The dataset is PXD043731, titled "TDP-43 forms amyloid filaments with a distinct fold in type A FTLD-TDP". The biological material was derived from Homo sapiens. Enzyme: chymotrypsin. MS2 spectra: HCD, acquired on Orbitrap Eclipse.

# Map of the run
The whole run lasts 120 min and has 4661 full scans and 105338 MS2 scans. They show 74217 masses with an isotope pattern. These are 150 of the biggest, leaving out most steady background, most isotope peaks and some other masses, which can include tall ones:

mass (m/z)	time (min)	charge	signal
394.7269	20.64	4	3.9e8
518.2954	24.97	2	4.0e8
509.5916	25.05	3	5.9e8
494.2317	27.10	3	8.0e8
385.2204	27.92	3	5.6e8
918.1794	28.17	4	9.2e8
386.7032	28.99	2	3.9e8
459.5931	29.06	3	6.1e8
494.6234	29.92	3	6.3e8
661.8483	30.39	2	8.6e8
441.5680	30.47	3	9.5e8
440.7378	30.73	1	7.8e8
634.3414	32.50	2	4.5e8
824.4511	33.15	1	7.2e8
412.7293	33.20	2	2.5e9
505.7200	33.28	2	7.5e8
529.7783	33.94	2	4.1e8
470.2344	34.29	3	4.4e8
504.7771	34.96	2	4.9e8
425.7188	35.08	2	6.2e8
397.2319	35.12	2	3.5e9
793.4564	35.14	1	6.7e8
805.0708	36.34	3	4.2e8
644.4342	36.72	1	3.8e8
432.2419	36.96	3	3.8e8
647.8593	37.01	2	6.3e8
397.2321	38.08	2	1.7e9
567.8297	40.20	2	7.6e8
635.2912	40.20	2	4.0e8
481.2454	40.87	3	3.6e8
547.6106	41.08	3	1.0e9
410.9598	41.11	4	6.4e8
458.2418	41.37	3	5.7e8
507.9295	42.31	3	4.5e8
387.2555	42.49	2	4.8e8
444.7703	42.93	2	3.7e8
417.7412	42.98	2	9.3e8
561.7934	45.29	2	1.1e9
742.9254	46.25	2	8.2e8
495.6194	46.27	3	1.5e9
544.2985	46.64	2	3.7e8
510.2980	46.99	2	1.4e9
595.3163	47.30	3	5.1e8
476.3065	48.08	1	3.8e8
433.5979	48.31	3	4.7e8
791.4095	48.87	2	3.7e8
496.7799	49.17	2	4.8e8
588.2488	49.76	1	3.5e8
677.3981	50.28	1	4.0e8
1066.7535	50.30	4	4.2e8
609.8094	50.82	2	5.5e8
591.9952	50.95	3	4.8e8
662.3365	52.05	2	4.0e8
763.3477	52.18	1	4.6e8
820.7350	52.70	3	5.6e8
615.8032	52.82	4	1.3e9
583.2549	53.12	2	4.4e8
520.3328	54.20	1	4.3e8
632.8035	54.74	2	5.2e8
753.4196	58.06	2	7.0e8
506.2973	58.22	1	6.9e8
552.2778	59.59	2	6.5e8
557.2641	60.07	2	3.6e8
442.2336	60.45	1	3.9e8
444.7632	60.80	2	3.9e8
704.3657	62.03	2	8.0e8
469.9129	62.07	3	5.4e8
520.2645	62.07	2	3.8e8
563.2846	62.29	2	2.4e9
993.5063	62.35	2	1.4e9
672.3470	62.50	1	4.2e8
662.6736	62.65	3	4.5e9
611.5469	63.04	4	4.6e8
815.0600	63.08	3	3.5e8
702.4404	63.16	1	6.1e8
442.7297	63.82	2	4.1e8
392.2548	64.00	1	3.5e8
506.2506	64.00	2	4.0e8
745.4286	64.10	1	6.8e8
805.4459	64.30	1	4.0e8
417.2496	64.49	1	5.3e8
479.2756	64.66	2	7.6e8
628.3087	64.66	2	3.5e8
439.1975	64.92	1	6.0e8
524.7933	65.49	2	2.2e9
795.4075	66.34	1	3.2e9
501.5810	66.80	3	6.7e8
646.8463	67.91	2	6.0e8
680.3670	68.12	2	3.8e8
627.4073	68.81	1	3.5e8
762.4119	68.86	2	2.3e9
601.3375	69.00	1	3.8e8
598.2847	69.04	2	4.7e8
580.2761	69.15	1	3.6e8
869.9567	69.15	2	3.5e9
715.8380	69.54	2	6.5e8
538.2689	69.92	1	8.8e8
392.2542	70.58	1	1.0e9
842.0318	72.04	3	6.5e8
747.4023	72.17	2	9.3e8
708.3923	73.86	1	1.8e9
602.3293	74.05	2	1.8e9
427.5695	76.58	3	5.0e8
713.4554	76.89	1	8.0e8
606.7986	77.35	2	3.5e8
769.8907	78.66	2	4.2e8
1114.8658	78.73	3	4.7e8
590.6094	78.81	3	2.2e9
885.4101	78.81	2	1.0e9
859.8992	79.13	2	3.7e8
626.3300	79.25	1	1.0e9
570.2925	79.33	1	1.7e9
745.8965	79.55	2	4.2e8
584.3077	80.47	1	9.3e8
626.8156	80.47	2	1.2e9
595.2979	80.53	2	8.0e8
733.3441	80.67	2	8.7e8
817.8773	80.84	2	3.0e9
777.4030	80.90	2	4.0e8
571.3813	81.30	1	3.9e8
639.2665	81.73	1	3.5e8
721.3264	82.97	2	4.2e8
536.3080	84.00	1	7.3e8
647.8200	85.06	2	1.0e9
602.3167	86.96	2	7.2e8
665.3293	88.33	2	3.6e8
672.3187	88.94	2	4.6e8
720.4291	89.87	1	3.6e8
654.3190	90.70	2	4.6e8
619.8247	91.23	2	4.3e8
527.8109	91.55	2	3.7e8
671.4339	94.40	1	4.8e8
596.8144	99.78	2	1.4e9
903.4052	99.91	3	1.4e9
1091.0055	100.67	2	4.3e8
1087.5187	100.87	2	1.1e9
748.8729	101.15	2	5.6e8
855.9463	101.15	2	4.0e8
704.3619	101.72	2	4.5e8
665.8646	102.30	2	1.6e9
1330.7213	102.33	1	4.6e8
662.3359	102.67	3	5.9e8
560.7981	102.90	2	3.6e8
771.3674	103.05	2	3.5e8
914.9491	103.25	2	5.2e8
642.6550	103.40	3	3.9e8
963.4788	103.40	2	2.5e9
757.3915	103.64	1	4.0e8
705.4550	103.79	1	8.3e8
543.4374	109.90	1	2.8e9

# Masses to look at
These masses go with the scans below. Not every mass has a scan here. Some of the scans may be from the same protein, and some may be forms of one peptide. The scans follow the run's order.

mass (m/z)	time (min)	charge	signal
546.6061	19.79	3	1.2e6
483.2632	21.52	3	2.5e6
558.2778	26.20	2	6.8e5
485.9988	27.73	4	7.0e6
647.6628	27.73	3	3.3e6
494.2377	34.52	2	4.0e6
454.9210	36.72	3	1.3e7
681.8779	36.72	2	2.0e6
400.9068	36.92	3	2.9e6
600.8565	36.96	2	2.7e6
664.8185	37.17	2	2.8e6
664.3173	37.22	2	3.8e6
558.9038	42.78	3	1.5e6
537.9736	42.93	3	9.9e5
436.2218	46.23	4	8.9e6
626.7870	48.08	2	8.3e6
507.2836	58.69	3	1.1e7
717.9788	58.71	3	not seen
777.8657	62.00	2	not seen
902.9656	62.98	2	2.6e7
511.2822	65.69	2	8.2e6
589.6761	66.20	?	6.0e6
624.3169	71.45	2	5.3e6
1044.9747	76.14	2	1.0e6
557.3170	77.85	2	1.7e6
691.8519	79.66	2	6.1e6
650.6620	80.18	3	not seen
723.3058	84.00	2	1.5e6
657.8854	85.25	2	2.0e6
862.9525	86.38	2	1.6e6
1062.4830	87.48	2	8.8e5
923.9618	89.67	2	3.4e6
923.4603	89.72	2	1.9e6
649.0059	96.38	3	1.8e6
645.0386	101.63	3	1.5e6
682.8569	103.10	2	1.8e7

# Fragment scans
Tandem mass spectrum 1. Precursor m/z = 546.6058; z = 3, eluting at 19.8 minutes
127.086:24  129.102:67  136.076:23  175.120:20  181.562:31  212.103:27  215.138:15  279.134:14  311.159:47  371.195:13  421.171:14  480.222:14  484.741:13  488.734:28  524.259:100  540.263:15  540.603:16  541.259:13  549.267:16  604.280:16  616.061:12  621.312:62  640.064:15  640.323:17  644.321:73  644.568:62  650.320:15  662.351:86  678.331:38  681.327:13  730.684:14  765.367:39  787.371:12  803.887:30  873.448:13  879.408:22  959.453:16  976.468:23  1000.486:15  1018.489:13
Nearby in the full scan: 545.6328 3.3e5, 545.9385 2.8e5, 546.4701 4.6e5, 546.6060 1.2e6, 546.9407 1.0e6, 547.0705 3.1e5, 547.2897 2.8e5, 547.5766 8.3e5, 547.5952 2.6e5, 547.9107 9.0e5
What each peak is: Y immonium (136.08), y1+ (175.12), PN internal (212.10), y5++ (311.16), QEL internal (371.20), YQE internal (421.17), y9-NH3++ (480.22), y9++ (488.73), y4+ (524.26), precursor-H2O+++ (540.60), b4+ (549.27), y5-NH3+ (604.28), y5+ (621.31), b5+ (662.35), y6+ (678.33), y7+ (765.37), b7+ (873.45), y8+ (879.41), y9+ (976.47)
Call: KYQELPNSGPPHDR
Match probability: 99%
Protein: Interferon-induced, double-stranded RNA-activated protein kinase (EIF2AK2, P19525)

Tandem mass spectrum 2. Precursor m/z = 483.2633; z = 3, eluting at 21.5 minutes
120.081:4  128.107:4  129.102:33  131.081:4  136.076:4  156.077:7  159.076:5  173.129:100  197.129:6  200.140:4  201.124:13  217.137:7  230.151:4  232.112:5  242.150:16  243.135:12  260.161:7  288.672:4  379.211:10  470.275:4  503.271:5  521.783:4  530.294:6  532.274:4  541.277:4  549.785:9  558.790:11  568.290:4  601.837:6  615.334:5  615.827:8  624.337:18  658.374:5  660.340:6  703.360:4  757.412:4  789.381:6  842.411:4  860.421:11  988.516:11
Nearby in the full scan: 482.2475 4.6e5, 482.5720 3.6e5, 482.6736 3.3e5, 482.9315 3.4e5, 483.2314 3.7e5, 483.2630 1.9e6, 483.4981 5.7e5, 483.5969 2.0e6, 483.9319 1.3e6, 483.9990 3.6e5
What each peak is: GT-CO internal (131.08), GT internal (159.08), a2+ (173.13), AK internal (200.14), b2+ (201.12), y4++ (230.15), y2-H2O+ (242.15), y2-NH3+ (243.14), y2+ (260.16), y12-H2O++ (615.33), y12-NH3++ (615.83), y12++ (624.34)
Call: SIGTGSTKQEAKQL
Match probability: 60%
Protein: Interferon-induced, double-stranded RNA-activated protein kinase (EIF2AK2, P19525), if the peptide is right

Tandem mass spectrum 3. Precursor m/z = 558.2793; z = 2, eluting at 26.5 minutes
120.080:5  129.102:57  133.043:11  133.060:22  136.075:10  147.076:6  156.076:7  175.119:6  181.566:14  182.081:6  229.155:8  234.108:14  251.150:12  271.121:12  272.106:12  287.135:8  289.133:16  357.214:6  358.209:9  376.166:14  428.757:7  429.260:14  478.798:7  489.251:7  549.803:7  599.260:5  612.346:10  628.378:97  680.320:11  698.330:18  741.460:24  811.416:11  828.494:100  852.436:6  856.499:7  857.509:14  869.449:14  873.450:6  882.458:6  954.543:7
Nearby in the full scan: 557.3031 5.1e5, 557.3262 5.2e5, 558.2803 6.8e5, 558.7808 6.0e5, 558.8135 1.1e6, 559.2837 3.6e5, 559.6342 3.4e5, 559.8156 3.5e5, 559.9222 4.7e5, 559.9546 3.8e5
What each peak is: C(cam) immonium (133.04), y1+ (133.06), y2+ (234.11), b2+ (251.15), y3-H2O+ (287.14), b5+ (599.26), b6-H2O+ (680.32), b6+ (698.33), b7+ (811.42), b8+ (882.46)
Call: LHSC(+57.02)TVIATN
Match probability: 99%
Protein: T-complex protein 1 subunit zeta (CCT6A, P40227) (or a close relative)

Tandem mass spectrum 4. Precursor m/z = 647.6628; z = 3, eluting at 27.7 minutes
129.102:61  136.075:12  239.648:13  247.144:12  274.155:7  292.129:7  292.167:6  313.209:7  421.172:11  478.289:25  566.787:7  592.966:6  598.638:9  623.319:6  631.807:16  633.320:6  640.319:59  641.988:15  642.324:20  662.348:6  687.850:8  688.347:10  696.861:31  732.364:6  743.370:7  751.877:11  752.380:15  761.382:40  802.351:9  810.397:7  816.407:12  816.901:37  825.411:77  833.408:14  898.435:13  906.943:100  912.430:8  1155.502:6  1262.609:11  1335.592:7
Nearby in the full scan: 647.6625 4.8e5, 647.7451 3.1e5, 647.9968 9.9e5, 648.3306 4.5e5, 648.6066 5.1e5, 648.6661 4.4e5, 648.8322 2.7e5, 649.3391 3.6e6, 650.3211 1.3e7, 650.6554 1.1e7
Against scan 1, this peptide measures about 303.17 Da heavier. Recurring here: that scan's b5+. Moved by the same mass, divided by the ion's charge: that scan's y1+ to 478.29 (y3+ here), y9++ to 640.32 (y11++ here).
What each peak is: Y immonium (136.08), y3++ (239.65), b2-H2O+ (274.16), YQ internal (292.13), b2+ (292.17), RR internal (313.21), YQE internal (421.17), y3+ (478.29), y11-NH3++ (631.81), y11++ (640.32), precursor-NH3+++ (641.99), precursor-NH3+++ isotope (642.32), b5+ (662.35), y12-H2O++ (687.85), y12-NH3++ (688.35), y12++ (696.86), y13-H2O++ (752.38), y13++ (761.38), b14++ (810.40), y14-H2O++ (816.41), y14-NH3++ (816.90), y14++ (825.41), y15-NH3++ (898.44), y15++ (906.94), y11-NH3+ (1262.61)
Call: KYQELPNSGPPHDRRF
Match probability: 90%
Protein: Interferon-induced, double-stranded RNA-activated protein kinase (EIF2AK2, P19525)

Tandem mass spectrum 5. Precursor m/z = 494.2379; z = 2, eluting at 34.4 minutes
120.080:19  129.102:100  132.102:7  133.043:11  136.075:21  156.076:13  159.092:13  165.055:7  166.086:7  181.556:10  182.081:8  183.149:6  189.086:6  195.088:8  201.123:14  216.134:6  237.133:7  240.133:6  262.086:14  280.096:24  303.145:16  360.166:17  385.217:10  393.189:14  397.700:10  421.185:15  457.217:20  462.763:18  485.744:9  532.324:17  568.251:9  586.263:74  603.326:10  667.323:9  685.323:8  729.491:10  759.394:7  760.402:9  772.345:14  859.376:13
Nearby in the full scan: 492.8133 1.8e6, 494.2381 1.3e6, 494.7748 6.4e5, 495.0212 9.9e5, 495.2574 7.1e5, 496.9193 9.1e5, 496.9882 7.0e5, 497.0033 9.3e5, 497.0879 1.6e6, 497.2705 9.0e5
What each peak is: F immonium (120.08), W immonium (159.09), y1+ (166.09), b2+ (216.13), y2+ (303.15), y3+ (360.17), y7-H2O++ (421.19), y5-H2O+ (568.25), y5+ (586.26), b6-H2O+ (667.32), y6+ (772.35), y7+ (859.38)
Call: KSWPEGHF
Match probability: 99%
Protein: Activator of 90 kDa heat shock protein ATPase homolog 1 (AHSA1, O95433)

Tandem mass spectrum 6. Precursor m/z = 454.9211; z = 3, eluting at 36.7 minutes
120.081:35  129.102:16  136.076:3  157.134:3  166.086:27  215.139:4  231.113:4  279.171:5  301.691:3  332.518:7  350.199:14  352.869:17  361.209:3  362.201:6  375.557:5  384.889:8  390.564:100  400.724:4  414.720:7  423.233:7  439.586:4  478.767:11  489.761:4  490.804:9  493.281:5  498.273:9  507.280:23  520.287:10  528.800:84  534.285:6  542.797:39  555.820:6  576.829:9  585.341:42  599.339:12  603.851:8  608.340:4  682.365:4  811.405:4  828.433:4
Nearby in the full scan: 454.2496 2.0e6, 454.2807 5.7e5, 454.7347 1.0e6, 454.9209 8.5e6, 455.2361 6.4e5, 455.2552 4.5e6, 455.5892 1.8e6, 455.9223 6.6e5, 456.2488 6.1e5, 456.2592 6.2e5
What each peak is: F immonium (120.08), y1+ (166.09), y2+ (279.17), b6++ (350.20), b7++ (414.72), b8++ (478.77), b9-H2O++ (498.27), b9++ (507.28), b10-NH3++ (534.29), b10++ (542.80), b11++ (599.34), b6-NH3+ (682.37), b7-NH3+ (811.41), b7+ (828.43)
Call: RASLRDEKGALF
Match probability: 99%
Protein: Acyl-coenzyme A thioesterase 2, mitochondrial (ACOT2, P49753) (or a close relative)

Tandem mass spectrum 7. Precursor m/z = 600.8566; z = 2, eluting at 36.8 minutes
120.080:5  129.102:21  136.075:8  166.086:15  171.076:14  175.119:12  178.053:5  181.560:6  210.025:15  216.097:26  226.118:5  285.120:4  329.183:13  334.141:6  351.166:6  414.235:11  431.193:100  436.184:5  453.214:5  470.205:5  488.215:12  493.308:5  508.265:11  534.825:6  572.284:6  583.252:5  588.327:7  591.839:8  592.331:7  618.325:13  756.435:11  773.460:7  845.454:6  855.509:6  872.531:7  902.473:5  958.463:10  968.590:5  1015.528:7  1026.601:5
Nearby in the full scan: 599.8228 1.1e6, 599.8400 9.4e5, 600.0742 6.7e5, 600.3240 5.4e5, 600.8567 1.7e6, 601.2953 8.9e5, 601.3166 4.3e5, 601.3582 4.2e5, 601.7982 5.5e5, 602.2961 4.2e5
What each peak is: y1+ (175.12), b2+ (216.10), b3+ (329.18), y8++ (493.31), y6-NH3+ (756.44), y6+ (773.46), y7-NH3+ (855.51), y7+ (872.53), y8-NH3+ (968.59), b9+ (1026.60)
Call: SQLVVETIRR
Match probability: 90%
Protein: Histone H1.10 (H1-10, Q92522)

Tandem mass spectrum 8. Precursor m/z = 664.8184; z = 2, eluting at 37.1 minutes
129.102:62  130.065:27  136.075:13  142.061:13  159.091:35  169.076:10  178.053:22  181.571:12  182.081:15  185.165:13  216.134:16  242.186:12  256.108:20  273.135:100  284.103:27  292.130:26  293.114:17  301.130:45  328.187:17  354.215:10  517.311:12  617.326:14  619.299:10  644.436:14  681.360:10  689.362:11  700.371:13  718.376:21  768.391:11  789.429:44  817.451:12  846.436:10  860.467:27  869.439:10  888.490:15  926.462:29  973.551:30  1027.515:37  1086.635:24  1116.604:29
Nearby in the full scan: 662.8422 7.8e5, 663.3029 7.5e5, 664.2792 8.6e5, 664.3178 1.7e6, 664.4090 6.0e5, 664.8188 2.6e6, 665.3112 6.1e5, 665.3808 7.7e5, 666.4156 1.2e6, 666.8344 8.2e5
What each peak is: Y immonium (136.08), W immonium (159.09), y1+ (182.08), a2+ (273.14), b2-NH3+ (284.10), y2-H2O+ (292.13), y2-NH3+ (293.11), b2+ (301.13), y6+ (681.36), y7+ (768.39), y8+ (869.44), y9+ (926.46), y10+ (1027.52)
Call: NWTGTSKSGVQY selected as M+1
Match probability: 99%
Protein: Activator of 90 kDa heat shock protein ATPase homolog 1 (AHSA1, O95433)

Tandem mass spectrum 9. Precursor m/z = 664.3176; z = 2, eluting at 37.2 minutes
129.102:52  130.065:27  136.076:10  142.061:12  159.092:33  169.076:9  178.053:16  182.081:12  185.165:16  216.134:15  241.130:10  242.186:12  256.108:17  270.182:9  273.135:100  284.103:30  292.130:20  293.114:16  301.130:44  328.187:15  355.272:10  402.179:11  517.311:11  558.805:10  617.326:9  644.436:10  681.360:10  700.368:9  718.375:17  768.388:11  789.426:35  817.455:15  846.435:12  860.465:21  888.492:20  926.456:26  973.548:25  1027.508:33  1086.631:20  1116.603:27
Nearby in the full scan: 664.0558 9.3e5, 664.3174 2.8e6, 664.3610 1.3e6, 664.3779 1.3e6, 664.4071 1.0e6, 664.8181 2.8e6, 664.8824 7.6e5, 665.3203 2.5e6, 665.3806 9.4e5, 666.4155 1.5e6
What each peak is: Y immonium (136.08), W immonium (159.09), y1+ (182.08), SK internal (216.13), a2+ (273.14), b2-NH3+ (284.10), y2-H2O+ (292.13), y2-NH3+ (293.11), b2+ (301.13), b3+ (402.18), y6+ (681.36), y7+ (768.39), y9+ (926.46), y10+ (1027.51)
Call: NWTGTSKSGVQY
Match probability: 90%
Protein: Activator of 90 kDa heat shock protein ATPase homolog 1 (AHSA1, O95433)

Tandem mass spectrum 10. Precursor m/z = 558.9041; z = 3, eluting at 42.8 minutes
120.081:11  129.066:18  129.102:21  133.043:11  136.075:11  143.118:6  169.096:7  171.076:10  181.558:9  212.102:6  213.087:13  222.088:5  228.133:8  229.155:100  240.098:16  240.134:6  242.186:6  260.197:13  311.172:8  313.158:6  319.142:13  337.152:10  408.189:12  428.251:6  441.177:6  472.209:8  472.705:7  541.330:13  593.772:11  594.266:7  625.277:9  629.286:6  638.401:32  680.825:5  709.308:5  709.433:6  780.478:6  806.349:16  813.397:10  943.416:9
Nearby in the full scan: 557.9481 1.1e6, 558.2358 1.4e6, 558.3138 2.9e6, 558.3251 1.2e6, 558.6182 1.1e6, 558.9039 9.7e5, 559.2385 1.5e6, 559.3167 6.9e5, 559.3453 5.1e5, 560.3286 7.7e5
What each peak is: F immonium (120.08), C(cam) immonium (133.04), Y immonium (136.08), b2-H2O+ (240.10), y2+ (319.14), y8++ (472.21), y11++ (593.77), y12++ (629.29), y13++ (709.31), y7+ (806.35), y8+ (943.42)
Call: EQC(+57.02)ASGVHGPEGFHY
Match probability: 90%
Protein: Interferon-induced, double-stranded RNA-activated protein kinase (EIF2AK2, P19525)

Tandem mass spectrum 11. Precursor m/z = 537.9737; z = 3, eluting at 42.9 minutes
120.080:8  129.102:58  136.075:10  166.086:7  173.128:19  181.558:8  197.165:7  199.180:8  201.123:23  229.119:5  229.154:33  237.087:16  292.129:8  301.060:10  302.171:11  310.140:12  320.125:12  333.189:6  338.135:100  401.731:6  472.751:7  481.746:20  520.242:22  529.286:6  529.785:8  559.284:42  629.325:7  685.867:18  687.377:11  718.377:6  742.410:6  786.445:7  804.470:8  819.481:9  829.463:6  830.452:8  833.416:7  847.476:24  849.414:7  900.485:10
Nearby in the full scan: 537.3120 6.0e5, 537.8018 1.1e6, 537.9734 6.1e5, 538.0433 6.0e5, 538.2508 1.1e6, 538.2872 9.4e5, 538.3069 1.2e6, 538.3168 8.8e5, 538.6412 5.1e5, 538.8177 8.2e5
What each peak is: y3+ (333.19), y5+ (559.28), y11++ (629.33), y12++ (685.87), y6+ (687.38), y13++ (742.41), y7+ (786.45), y8+ (900.49)
Call: KIIDELNVKPEGTR
Match probability: 99%
Protein: Collagen alpha-3(VI) chain (COL6A3, P12111)

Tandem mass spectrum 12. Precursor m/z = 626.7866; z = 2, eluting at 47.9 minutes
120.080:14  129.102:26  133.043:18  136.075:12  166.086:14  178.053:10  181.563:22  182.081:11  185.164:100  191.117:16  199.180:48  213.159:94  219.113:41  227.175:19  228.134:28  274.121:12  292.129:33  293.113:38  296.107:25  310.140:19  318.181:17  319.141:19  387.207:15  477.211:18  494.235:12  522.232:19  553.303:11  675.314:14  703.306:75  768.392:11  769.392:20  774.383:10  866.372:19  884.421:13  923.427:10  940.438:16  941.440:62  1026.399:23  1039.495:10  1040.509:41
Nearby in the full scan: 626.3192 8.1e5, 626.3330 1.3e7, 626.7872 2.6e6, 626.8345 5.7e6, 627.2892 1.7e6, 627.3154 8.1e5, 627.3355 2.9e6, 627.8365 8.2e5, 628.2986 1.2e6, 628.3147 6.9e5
What each peak is: C(cam) immonium (133.04), Y immonium (136.08), y1+ (182.08), a2+ (199.18), b2+ (227.18), y2+ (319.14), b3+ (387.21), y4+ (477.21), PETGH internal (522.23), y6+ (703.31), y7+ (866.37), y8+ (1026.40)
Call: IIC(+57.02)YPETGHY
Match probability: 99%
Protein: Acyl-coenzyme A thioesterase 2, mitochondrial (ACOT2, P49753) (or a close relative)

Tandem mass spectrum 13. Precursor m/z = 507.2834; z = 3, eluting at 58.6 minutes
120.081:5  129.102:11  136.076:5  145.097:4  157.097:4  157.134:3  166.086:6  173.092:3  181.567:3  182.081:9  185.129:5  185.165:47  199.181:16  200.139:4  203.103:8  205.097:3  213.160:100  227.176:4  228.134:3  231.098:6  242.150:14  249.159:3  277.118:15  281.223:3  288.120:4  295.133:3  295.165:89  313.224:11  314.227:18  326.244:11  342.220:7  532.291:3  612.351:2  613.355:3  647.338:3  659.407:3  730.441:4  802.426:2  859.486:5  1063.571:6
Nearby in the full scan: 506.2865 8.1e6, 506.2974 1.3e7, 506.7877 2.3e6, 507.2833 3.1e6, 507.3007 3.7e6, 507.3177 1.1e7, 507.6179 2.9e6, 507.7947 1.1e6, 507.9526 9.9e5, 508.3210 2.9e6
What each peak is: F immonium (120.08), y2-H2O+ (185.13), a2+ (199.18), b2+ (227.18), y3-H2O+ (313.22), y10++ (532.29), y12++ (647.34), y6+ (659.41), y7+ (730.44), y8+ (859.49), y10+ (1063.57)
Call: IITEGFEAAKEKAL
Match probability: 90%
Protein: T-complex protein 1 subunit zeta (CCT6A, P40227)

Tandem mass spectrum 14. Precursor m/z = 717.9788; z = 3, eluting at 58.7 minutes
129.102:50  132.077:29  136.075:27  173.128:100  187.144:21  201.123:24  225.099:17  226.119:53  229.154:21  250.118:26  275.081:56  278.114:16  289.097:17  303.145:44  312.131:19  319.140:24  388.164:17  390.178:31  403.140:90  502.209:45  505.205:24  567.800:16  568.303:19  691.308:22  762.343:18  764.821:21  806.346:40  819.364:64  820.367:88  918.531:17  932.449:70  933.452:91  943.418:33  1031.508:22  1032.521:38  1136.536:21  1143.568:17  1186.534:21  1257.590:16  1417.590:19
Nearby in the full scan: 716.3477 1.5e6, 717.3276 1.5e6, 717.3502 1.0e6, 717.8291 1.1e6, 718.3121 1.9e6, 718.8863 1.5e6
Compared with scan 10, this peptide measures about 477.22 Da heavier. The peaks in common include that scan's y2+, y7+ and y8+.
What each peak is: Y immonium (136.08), a2+ (173.13), b2+ (201.12), y2+ (319.14), y14-NH3++ (764.82), y7+ (806.35), y8+ (943.42), y11+ (1186.53), y13+ (1417.59)
Call: TVNYEQC(+57.02)ASGVHGPEGFHY
Match probability: 90%
Protein: Interferon-induced, double-stranded RNA-activated protein kinase (EIF2AK2, P19525)
Likely also present: NC(+57.02)QVIGASVDSHF, charge 2, m/z 717.33; its peaks: b2+ (275.08), y2+ (303.15), y3+ (390.18), b3+ (403.14), b4+ (502.21), y4+ (505.21), y6+ (691.31), y7+ (762.34), y8+ (819.36), y9+ (932.45)

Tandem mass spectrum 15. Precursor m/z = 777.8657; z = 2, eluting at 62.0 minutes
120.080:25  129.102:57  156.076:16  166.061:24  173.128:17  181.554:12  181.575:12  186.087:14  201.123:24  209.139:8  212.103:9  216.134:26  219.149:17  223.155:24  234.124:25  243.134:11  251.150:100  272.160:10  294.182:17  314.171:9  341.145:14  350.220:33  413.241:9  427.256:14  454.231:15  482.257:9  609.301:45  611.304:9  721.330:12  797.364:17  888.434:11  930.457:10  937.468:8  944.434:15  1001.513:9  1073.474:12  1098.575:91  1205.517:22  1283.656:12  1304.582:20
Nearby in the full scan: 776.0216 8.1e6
What each peak is: F immonium (120.08), a2+ (223.16), b2+ (251.15), y2+ (294.18), b3+ (350.22), y4+ (482.26), y5+ (611.30), y12++ (721.33), b7+ (797.36), y8+ (930.46), b8+ (944.43), b9+ (1073.47), y10+ (1205.52), y11+ (1304.58)
Call: LHVC(+57.02)DTAFETSKF
Match probability: 99%
Protein: Interferon-induced, double-stranded RNA-activated protein kinase (EIF2AK2, P19525)

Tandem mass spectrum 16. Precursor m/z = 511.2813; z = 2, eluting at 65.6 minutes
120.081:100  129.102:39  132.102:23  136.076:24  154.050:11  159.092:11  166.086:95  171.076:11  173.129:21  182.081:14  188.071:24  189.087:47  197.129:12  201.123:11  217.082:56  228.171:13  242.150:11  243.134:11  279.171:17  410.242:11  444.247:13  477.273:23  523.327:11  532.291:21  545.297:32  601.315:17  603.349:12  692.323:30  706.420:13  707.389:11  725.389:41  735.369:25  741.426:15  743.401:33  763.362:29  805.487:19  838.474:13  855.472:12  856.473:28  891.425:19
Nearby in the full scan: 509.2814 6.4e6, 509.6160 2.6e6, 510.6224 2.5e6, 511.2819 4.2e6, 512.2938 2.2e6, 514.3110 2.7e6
What each peak is: F immonium (120.08), y1+ (166.09), a2+ (189.09), b2+ (217.08), VK internal (228.17), y2+ (279.17), b4+ (444.25), y4+ (477.27), b5+ (545.30), y6+ (706.42), b7-H2O+ (725.39), b7+ (743.40), y7+ (805.49), b8-H2O+ (838.47), b8+ (856.47)
Call: SEVKTPTLF
Match probability: 99%
Protein: Threonine--tRNA ligase, mitochondrial (TARS2, Q9BW92)

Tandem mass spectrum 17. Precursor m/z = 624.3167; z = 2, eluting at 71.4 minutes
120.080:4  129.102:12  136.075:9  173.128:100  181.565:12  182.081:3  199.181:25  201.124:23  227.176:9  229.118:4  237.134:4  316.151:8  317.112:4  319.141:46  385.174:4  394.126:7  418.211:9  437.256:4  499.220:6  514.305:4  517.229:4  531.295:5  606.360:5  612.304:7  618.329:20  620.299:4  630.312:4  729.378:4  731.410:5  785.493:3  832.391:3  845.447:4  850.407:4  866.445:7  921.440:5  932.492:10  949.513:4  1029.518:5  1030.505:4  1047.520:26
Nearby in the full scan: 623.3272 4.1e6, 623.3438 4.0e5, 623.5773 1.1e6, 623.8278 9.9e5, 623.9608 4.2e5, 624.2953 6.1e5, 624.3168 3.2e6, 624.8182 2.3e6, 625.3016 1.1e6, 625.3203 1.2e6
What each peak is: Y immonium (136.08), a2+ (173.13), y1+ (182.08), b2+ (201.12), ID internal (229.12), VH internal (237.13), b3+ (316.15), DSN internal (317.11), y2+ (319.14), b4-H2O+ (385.17), y3+ (418.21), SLVH internal (437.26), b5-H2O+ (499.22), b5+ (517.23), y4+ (531.30), b6-H2O+ (612.30), y5+ (618.33), b6+ (630.31), y6+ (731.41), y7+ (845.45), y8+ (932.49), y9-H2O+ (1029.52), y9-NH3+ (1030.51), y9+ (1047.52)
Call: SIDSNISLVHY
Match probability: 99%
Protein: BOS complex subunit TMEM147 (TMEM147, Q9BVK8)

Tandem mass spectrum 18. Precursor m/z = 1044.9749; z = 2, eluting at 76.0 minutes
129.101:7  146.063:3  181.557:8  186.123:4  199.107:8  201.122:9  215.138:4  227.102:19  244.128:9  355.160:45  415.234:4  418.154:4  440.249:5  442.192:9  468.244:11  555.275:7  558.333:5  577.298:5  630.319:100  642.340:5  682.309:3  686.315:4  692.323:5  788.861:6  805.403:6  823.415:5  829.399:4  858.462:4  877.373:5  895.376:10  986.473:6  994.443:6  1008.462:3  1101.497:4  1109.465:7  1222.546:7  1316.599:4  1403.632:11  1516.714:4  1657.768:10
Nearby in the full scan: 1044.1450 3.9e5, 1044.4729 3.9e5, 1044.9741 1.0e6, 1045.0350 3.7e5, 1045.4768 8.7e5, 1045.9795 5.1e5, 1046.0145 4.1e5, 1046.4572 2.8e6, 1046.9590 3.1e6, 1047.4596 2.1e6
What each peak is: b6+ (686.32), y7-H2O+ (805.40), y7+ (823.42), y8+ (986.47), y9+ (1101.50), y11+ (1316.60), y12+ (1403.63), y13+ (1516.71)
Call: MSPEQISSQDYGKEVDLY
Match probability: 90%
Protein: Interferon-induced, double-stranded RNA-activated protein kinase (EIF2AK2, P19525)

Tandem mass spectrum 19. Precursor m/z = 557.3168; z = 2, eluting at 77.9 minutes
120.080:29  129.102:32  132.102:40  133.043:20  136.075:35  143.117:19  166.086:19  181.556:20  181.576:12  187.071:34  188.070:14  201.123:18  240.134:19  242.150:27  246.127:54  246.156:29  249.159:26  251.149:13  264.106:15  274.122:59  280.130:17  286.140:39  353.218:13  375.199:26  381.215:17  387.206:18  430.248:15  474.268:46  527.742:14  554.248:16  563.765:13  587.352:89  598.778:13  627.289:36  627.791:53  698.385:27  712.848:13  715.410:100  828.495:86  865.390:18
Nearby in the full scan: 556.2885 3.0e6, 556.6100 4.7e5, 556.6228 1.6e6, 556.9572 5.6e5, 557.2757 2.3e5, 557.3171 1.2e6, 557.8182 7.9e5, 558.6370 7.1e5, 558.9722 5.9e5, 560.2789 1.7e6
What each peak is: b2+ (187.07), LQ internal (242.15), y2+ (246.16), b3+ (286.14), y3+ (375.20), b4-H2O+ (381.22), y4+ (474.27), y5+ (587.35), y6-NH3+ (698.39), y6+ (715.41), y7+ (828.50)
Call: EGVLQLVEAR
Match probability: 90%

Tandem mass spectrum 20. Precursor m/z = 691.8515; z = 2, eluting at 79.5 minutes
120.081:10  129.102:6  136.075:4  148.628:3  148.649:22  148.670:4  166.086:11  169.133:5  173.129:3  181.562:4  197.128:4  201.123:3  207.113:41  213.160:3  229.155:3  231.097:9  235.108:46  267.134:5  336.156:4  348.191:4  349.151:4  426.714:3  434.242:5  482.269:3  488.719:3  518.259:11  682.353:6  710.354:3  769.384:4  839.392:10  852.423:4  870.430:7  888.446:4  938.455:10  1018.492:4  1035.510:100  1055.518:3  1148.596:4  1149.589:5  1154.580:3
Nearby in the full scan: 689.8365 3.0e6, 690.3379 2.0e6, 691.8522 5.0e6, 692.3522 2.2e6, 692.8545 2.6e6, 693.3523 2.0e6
What each peak is: F immonium (120.08), y1+ (166.09), PV-CO internal (169.13), PV internal (197.13), a2+ (207.11), b2+ (235.11), y2+ (267.13), y3-H2O+ (336.16), b3+ (348.19), PVER internal (482.27), y9++ (518.26), PVERAE internal (682.35), y6+ (710.35), y7+ (839.39), y8+ (938.46), y9-NH3+ (1018.49), y9+ (1035.51), y10+ (1148.60), y10+ isotope (1149.59)
Call: SFIPVERAESTF
Match probability: 99%
Protein: Acyl-coenzyme A thioesterase 2, mitochondrial (ACOT2, P49753) (or a close relative)

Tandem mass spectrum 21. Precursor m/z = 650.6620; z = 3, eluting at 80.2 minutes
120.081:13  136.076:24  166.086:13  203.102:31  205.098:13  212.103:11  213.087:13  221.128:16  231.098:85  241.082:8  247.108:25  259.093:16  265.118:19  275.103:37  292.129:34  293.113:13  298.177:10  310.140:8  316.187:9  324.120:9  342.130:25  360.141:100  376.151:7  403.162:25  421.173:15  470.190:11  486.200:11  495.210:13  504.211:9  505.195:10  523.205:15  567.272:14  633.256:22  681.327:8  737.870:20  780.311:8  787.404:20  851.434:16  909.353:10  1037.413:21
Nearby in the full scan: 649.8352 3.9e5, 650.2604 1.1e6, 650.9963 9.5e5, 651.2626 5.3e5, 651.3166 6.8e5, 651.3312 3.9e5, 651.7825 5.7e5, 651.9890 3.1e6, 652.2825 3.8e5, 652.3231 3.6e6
What each peak is: F immonium (120.08), a2+ (221.13), y10++ (567.27), y12++ (681.33), y13++ (737.87), y14++ (787.40), y15++ (851.43)
Call: TFQVIIDGREFPEGEGR
Match probability: 90%
Protein: Interferon-induced, double-stranded RNA-activated protein kinase (EIF2AK2, P19525)

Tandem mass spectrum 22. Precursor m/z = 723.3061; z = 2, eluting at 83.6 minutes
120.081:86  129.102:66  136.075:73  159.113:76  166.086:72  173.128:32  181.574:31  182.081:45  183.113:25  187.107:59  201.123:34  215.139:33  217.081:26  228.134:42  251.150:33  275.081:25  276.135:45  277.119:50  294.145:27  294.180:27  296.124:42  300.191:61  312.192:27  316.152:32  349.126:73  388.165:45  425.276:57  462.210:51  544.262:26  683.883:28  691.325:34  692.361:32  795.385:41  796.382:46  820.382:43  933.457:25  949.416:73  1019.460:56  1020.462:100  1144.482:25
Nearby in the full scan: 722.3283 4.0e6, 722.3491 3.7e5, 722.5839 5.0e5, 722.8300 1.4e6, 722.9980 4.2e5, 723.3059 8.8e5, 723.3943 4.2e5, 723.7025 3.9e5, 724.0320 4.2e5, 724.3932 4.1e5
What each peak is: F immonium (120.08), Y immonium (136.08), y1+ (182.08), b2+ (251.15), y2+ (296.12), b8+ (1019.46)
Call: HLEYFEEAMNY
Match probability: 90%
Protein: Acyl-coenzyme A thioesterase 2, mitochondrial (ACOT2, P49753)

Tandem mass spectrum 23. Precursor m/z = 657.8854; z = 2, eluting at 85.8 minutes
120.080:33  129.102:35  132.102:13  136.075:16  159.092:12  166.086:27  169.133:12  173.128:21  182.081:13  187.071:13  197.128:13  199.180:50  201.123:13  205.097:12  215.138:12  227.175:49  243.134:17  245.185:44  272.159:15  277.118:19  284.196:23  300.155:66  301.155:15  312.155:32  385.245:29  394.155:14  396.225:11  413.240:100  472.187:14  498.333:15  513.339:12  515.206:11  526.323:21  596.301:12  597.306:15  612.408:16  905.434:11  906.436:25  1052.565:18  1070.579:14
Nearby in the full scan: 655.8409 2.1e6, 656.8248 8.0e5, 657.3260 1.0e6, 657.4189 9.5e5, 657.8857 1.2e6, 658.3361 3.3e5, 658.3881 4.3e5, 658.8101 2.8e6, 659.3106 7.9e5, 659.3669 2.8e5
What each peak is: y1+ (132.10), a2+ (173.13), b2+ (201.12), y2-H2O+ (227.18), y2+ (245.19), b5+ (513.34), b6+ (612.41), b10-H2O+ (1052.57), b10+ (1070.58)
Call: SIKALVQNDTLL
Match probability: 90%
Protein: Histone H1.10 (H1-10, Q92522)

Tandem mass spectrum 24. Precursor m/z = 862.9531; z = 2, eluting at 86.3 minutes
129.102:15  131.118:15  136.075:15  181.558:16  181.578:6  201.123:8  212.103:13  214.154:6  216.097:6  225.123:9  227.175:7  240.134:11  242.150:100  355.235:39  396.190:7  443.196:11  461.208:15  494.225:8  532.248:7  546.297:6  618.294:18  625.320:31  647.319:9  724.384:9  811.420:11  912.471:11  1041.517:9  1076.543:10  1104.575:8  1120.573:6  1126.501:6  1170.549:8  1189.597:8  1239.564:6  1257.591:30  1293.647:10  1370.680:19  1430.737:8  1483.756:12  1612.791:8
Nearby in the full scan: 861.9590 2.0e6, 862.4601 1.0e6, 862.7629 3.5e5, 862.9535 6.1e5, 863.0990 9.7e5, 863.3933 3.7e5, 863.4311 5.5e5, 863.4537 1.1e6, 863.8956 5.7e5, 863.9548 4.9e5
What each peak is: Y immonium (136.08), LS internal (201.12), a2+ (214.15), b2-NH3+ (225.12), IL internal (227.18), b2+ (242.15), b3+ (355.24), KSDY internal (494.23), y5+ (625.32), y6+ (724.38), y7+ (811.42), y8+ (912.47), y9+ (1041.52), y10+ (1170.55), y11-H2O+ (1239.56), y11+ (1257.59), y12+ (1370.68), b13+ (1430.74), y13+ (1483.76)
Call: LQILSEETSVKSDYL
Match probability: 99%
Protein: Interferon-induced, double-stranded RNA-activated protein kinase (EIF2AK2, P19525)

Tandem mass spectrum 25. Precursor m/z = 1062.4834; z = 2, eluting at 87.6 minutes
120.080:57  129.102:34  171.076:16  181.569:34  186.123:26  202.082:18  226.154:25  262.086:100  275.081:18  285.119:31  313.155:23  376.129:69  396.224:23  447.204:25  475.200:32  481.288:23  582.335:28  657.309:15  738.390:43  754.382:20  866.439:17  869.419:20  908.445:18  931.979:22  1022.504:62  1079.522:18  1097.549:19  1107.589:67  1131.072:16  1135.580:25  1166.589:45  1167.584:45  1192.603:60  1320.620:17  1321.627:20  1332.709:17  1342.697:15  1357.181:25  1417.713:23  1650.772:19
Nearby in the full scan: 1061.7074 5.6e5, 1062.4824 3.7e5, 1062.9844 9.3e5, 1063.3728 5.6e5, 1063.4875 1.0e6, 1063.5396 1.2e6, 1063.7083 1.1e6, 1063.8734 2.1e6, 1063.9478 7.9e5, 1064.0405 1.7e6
What each peak is: F immonium (120.08), b2+ (262.09), y2+ (313.16), b3+ (376.13), a4+ (447.20), b4+ (475.20), b6-H2O+ (657.31), y11+ (1320.62), y11+ isotope (1321.63)
Call: TC(+57.02)NVSLEYEKTEVNSGFF
Match probability: 90%
Protein: T-complex protein 1 subunit zeta (CCT6A, P40227)

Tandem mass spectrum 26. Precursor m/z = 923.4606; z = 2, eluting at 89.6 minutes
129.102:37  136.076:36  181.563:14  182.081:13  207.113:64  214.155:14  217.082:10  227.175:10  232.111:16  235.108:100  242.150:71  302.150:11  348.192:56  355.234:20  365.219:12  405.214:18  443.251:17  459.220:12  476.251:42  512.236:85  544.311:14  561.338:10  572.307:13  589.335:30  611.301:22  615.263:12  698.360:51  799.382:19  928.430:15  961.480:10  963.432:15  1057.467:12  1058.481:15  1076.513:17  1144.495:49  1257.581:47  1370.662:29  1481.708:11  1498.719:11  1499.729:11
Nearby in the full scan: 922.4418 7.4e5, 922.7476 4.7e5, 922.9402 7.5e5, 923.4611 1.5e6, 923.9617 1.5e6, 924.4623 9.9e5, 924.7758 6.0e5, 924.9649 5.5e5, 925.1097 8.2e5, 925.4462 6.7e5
What each peak is: Y immonium (136.08), y1+ (182.08), a2+ (207.11), LQ-CO internal (214.16), SE internal (217.08), IL internal (227.18), b2+ (235.11), LQ internal (242.15), b3+ (348.19), LQI internal (355.23), YLQ internal (405.21), ILSE internal (443.25), b4-NH3+ (459.22), b4+ (476.25), y4+ (512.24), a5+ (561.34), b5-NH3+ (572.31), b5+ (589.34), y5+ (611.30), y7+ (799.38), y8+ (928.43), y9+ (1057.47), y10+ (1144.50), y11+ (1257.58), y12+ (1370.66), y13-NH3+ (1481.71), y13+ (1498.72), y13+ isotope (1499.73)
Call: AYLQILSEETSVKSDY
Match probability: 99%
Protein: Interferon-induced, double-stranded RNA-activated protein kinase (EIF2AK2, P19525)

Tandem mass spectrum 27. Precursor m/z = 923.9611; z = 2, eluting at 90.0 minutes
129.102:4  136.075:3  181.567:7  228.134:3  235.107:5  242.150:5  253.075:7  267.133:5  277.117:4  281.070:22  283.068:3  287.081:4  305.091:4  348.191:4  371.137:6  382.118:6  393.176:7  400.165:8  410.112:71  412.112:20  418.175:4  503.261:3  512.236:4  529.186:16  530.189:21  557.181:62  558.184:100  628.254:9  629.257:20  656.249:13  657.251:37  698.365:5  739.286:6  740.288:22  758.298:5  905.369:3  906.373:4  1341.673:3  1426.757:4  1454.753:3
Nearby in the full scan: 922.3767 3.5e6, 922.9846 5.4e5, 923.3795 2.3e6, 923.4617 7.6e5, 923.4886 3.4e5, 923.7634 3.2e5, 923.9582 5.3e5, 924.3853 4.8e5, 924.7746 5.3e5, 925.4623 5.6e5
What each peak is: no assignments
Call: unassigned

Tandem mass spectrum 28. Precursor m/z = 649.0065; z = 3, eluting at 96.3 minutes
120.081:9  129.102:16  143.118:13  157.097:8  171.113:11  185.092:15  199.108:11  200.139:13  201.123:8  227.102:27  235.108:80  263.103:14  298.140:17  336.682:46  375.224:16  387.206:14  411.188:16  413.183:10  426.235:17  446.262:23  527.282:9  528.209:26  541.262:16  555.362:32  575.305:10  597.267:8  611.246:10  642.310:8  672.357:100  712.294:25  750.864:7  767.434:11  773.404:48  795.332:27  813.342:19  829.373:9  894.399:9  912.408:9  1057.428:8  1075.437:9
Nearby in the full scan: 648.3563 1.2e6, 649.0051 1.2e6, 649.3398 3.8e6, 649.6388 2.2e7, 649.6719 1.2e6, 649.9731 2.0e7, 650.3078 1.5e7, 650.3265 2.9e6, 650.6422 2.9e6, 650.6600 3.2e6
What each peak is: a2+ (143.12), b2+ (171.11), y7-H2O++ (375.22), y5+ (555.36), y7+ (767.43)
Call: AVELEVLDGHDPDPGRLL
Match probability: 60%
Protein: Acyl-coenzyme A thioesterase 2, mitochondrial (ACOT2, P49753) (or a close relative), if the peptide is right

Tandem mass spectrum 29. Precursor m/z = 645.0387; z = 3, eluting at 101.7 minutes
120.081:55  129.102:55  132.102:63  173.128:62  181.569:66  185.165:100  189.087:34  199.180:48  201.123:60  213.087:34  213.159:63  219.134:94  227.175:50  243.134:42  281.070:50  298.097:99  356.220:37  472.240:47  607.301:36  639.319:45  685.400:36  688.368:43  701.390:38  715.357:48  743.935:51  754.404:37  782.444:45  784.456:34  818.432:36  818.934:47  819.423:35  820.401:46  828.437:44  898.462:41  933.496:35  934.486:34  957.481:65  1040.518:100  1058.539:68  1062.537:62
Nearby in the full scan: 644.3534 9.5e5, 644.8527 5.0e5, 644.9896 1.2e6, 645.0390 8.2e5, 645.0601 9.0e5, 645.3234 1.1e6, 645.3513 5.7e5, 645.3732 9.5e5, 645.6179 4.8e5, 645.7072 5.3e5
What each peak is: F immonium (120.08), y1+ (132.10), a2+ (185.17), y2-H2O+ (201.12), b2+ (213.16), y2+ (219.13), b13++ (701.39), y14-H2O++ (743.94), b7+ (784.46)
Call: LVDTKQVKIGDFGLVTSL
Match probability: 90%
Protein: Interferon-induced, double-stranded RNA-activated protein kinase (EIF2AK2, P19525)

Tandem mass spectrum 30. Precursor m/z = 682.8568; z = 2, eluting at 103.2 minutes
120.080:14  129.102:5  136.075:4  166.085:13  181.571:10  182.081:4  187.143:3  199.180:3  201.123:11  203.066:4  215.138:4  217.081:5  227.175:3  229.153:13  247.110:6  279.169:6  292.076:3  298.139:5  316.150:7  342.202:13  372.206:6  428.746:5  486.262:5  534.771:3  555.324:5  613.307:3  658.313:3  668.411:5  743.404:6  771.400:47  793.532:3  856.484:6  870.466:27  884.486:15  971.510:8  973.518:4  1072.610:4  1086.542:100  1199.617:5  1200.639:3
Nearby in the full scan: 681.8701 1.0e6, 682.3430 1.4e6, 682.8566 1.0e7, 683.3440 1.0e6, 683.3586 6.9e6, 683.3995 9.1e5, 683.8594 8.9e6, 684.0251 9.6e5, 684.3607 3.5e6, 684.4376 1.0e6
What each peak is: F immonium (120.08), y1+ (166.09), II-CO internal (199.18), IS internal (201.12), SD internal (203.07), b2+ (217.08), II internal (227.18), y2+ (279.17), ISD-H2O internal (298.14), ISD internal (316.15), b4+ (486.26), b10-H2O++ (534.77), b6+ (658.31), a7+ (743.40), b7+ (771.40), a8+ (856.48), b8+ (884.49), b9+ (971.51), b10+ (1086.54), b11+ (1199.62)
Call: TDLRDGIISDIF
Match probability: 99%
Protein: Interferon-induced, double-stranded RNA-activated protein kinase (EIF2AK2, P19525)

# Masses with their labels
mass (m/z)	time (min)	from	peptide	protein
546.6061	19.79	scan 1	KYQELPNSGPPHDR	EIF2AK2
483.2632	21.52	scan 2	SIGTGSTKQEAKQL (uncertain)	EIF2AK2, if the peptide is right
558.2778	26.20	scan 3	LHSC(+57.02)TVIATN	CCT6A (or a close relative)
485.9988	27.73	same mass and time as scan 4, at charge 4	KYQELPNSGPPHDRRF	EIF2AK2
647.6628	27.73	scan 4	KYQELPNSGPPHDRRF	EIF2AK2
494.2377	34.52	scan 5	KSWPEGHF	AHSA1
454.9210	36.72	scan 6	RASLRDEKGALF	ACOT2 (or a close relative)
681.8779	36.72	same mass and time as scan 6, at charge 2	RASLRDEKGALF	ACOT2 (or a close relative)
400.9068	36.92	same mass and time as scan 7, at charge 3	SQLVVETIRR	H1-10
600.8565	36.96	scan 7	SQLVVETIRR	H1-10
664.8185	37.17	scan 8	NWTGTSKSGVQY selected as M+1	AHSA1
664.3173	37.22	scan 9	NWTGTSKSGVQY	AHSA1
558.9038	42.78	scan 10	EQC(+57.02)ASGVHGPEGFHY	EIF2AK2
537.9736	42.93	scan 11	KIIDELNVKPEGTR	COL6A3
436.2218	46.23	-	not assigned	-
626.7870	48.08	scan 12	IIC(+57.02)YPETGHY	ACOT2 (or a close relative)
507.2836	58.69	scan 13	IITEGFEAAKEKAL	CCT6A
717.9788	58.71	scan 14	TVNYEQC(+57.02)ASGVHGPEGFHY	EIF2AK2
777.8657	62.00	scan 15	LHVC(+57.02)DTAFETSKF	EIF2AK2
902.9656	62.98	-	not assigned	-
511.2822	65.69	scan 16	SEVKTPTLF	TARS2
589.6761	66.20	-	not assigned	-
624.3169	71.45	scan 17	SIDSNISLVHY	TMEM147
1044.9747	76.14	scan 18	MSPEQISSQDYGKEVDLY	EIF2AK2
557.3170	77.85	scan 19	EGVLQLVEAR	-
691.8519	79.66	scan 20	SFIPVERAESTF	ACOT2 (or a close relative)
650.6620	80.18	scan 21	TFQVIIDGREFPEGEGR	EIF2AK2
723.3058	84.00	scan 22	HLEYFEEAMNY	ACOT2
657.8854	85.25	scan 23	SIKALVQNDTLL	H1-10
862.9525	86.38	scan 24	LQILSEETSVKSDYL	EIF2AK2
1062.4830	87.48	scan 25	TC(+57.02)NVSLEYEKTEVNSGFF	CCT6A
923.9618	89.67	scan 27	not assigned	-
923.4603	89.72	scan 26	AYLQILSEETSVKSDY	EIF2AK2
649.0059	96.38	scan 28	AVELEVLDGHDPDPGRLL (uncertain)	ACOT2 (or a close relative), if the peptide is right
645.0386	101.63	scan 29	LVDTKQVKIGDFGLVTSL	EIF2AK2
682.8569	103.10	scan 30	TDLRDGIISDIF	EIF2AK2

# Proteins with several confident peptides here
- Scans 1, 4, 10, 14, 15, 18, 21, 24, 26, 29 and 30: 11 peptides of Interferon-induced, double-stranded RNA-activated protein kinase (EIF2AK2, P19525). These scans cover residues 26-58, 115-133, 161-177, 422-439, 455-472, 482-494 and 496-507 of its 551 residues. Scan 2 may belong here too.
- Scans 3, 13 and 25: 3 peptides of T-complex protein 1 subunit zeta (CCT6A, P40227). These scans cover residues 118-131, 232-249 and 505-514 of its 531 residues. 1 of the peptides could also come from a close relative.
- Scans 5, 8 and 9: 2 peptides of Activator of 90 kDa heat shock protein ATPase homolog 1 (AHSA1, O95433). These scans cover residues 88-99 and 277-284 of its 338 residues.
- Scans 6, 12, 20 and 22: 4 peptides of Acyl-coenzyme A thioesterase 2, mitochondrial (ACOT2, P49753). These scans cover residues 97-108, 266-276, 369-380 and 414-423 of its 483 residues. 3 of the peptides could also come from a close relative. Scan 28 may belong here too.
- Scans 7 and 23: 2 peptides of Histone H1.10 (H1-10, Q92522). These scans cover residues 49-58 and 92-103 of its 213 residues.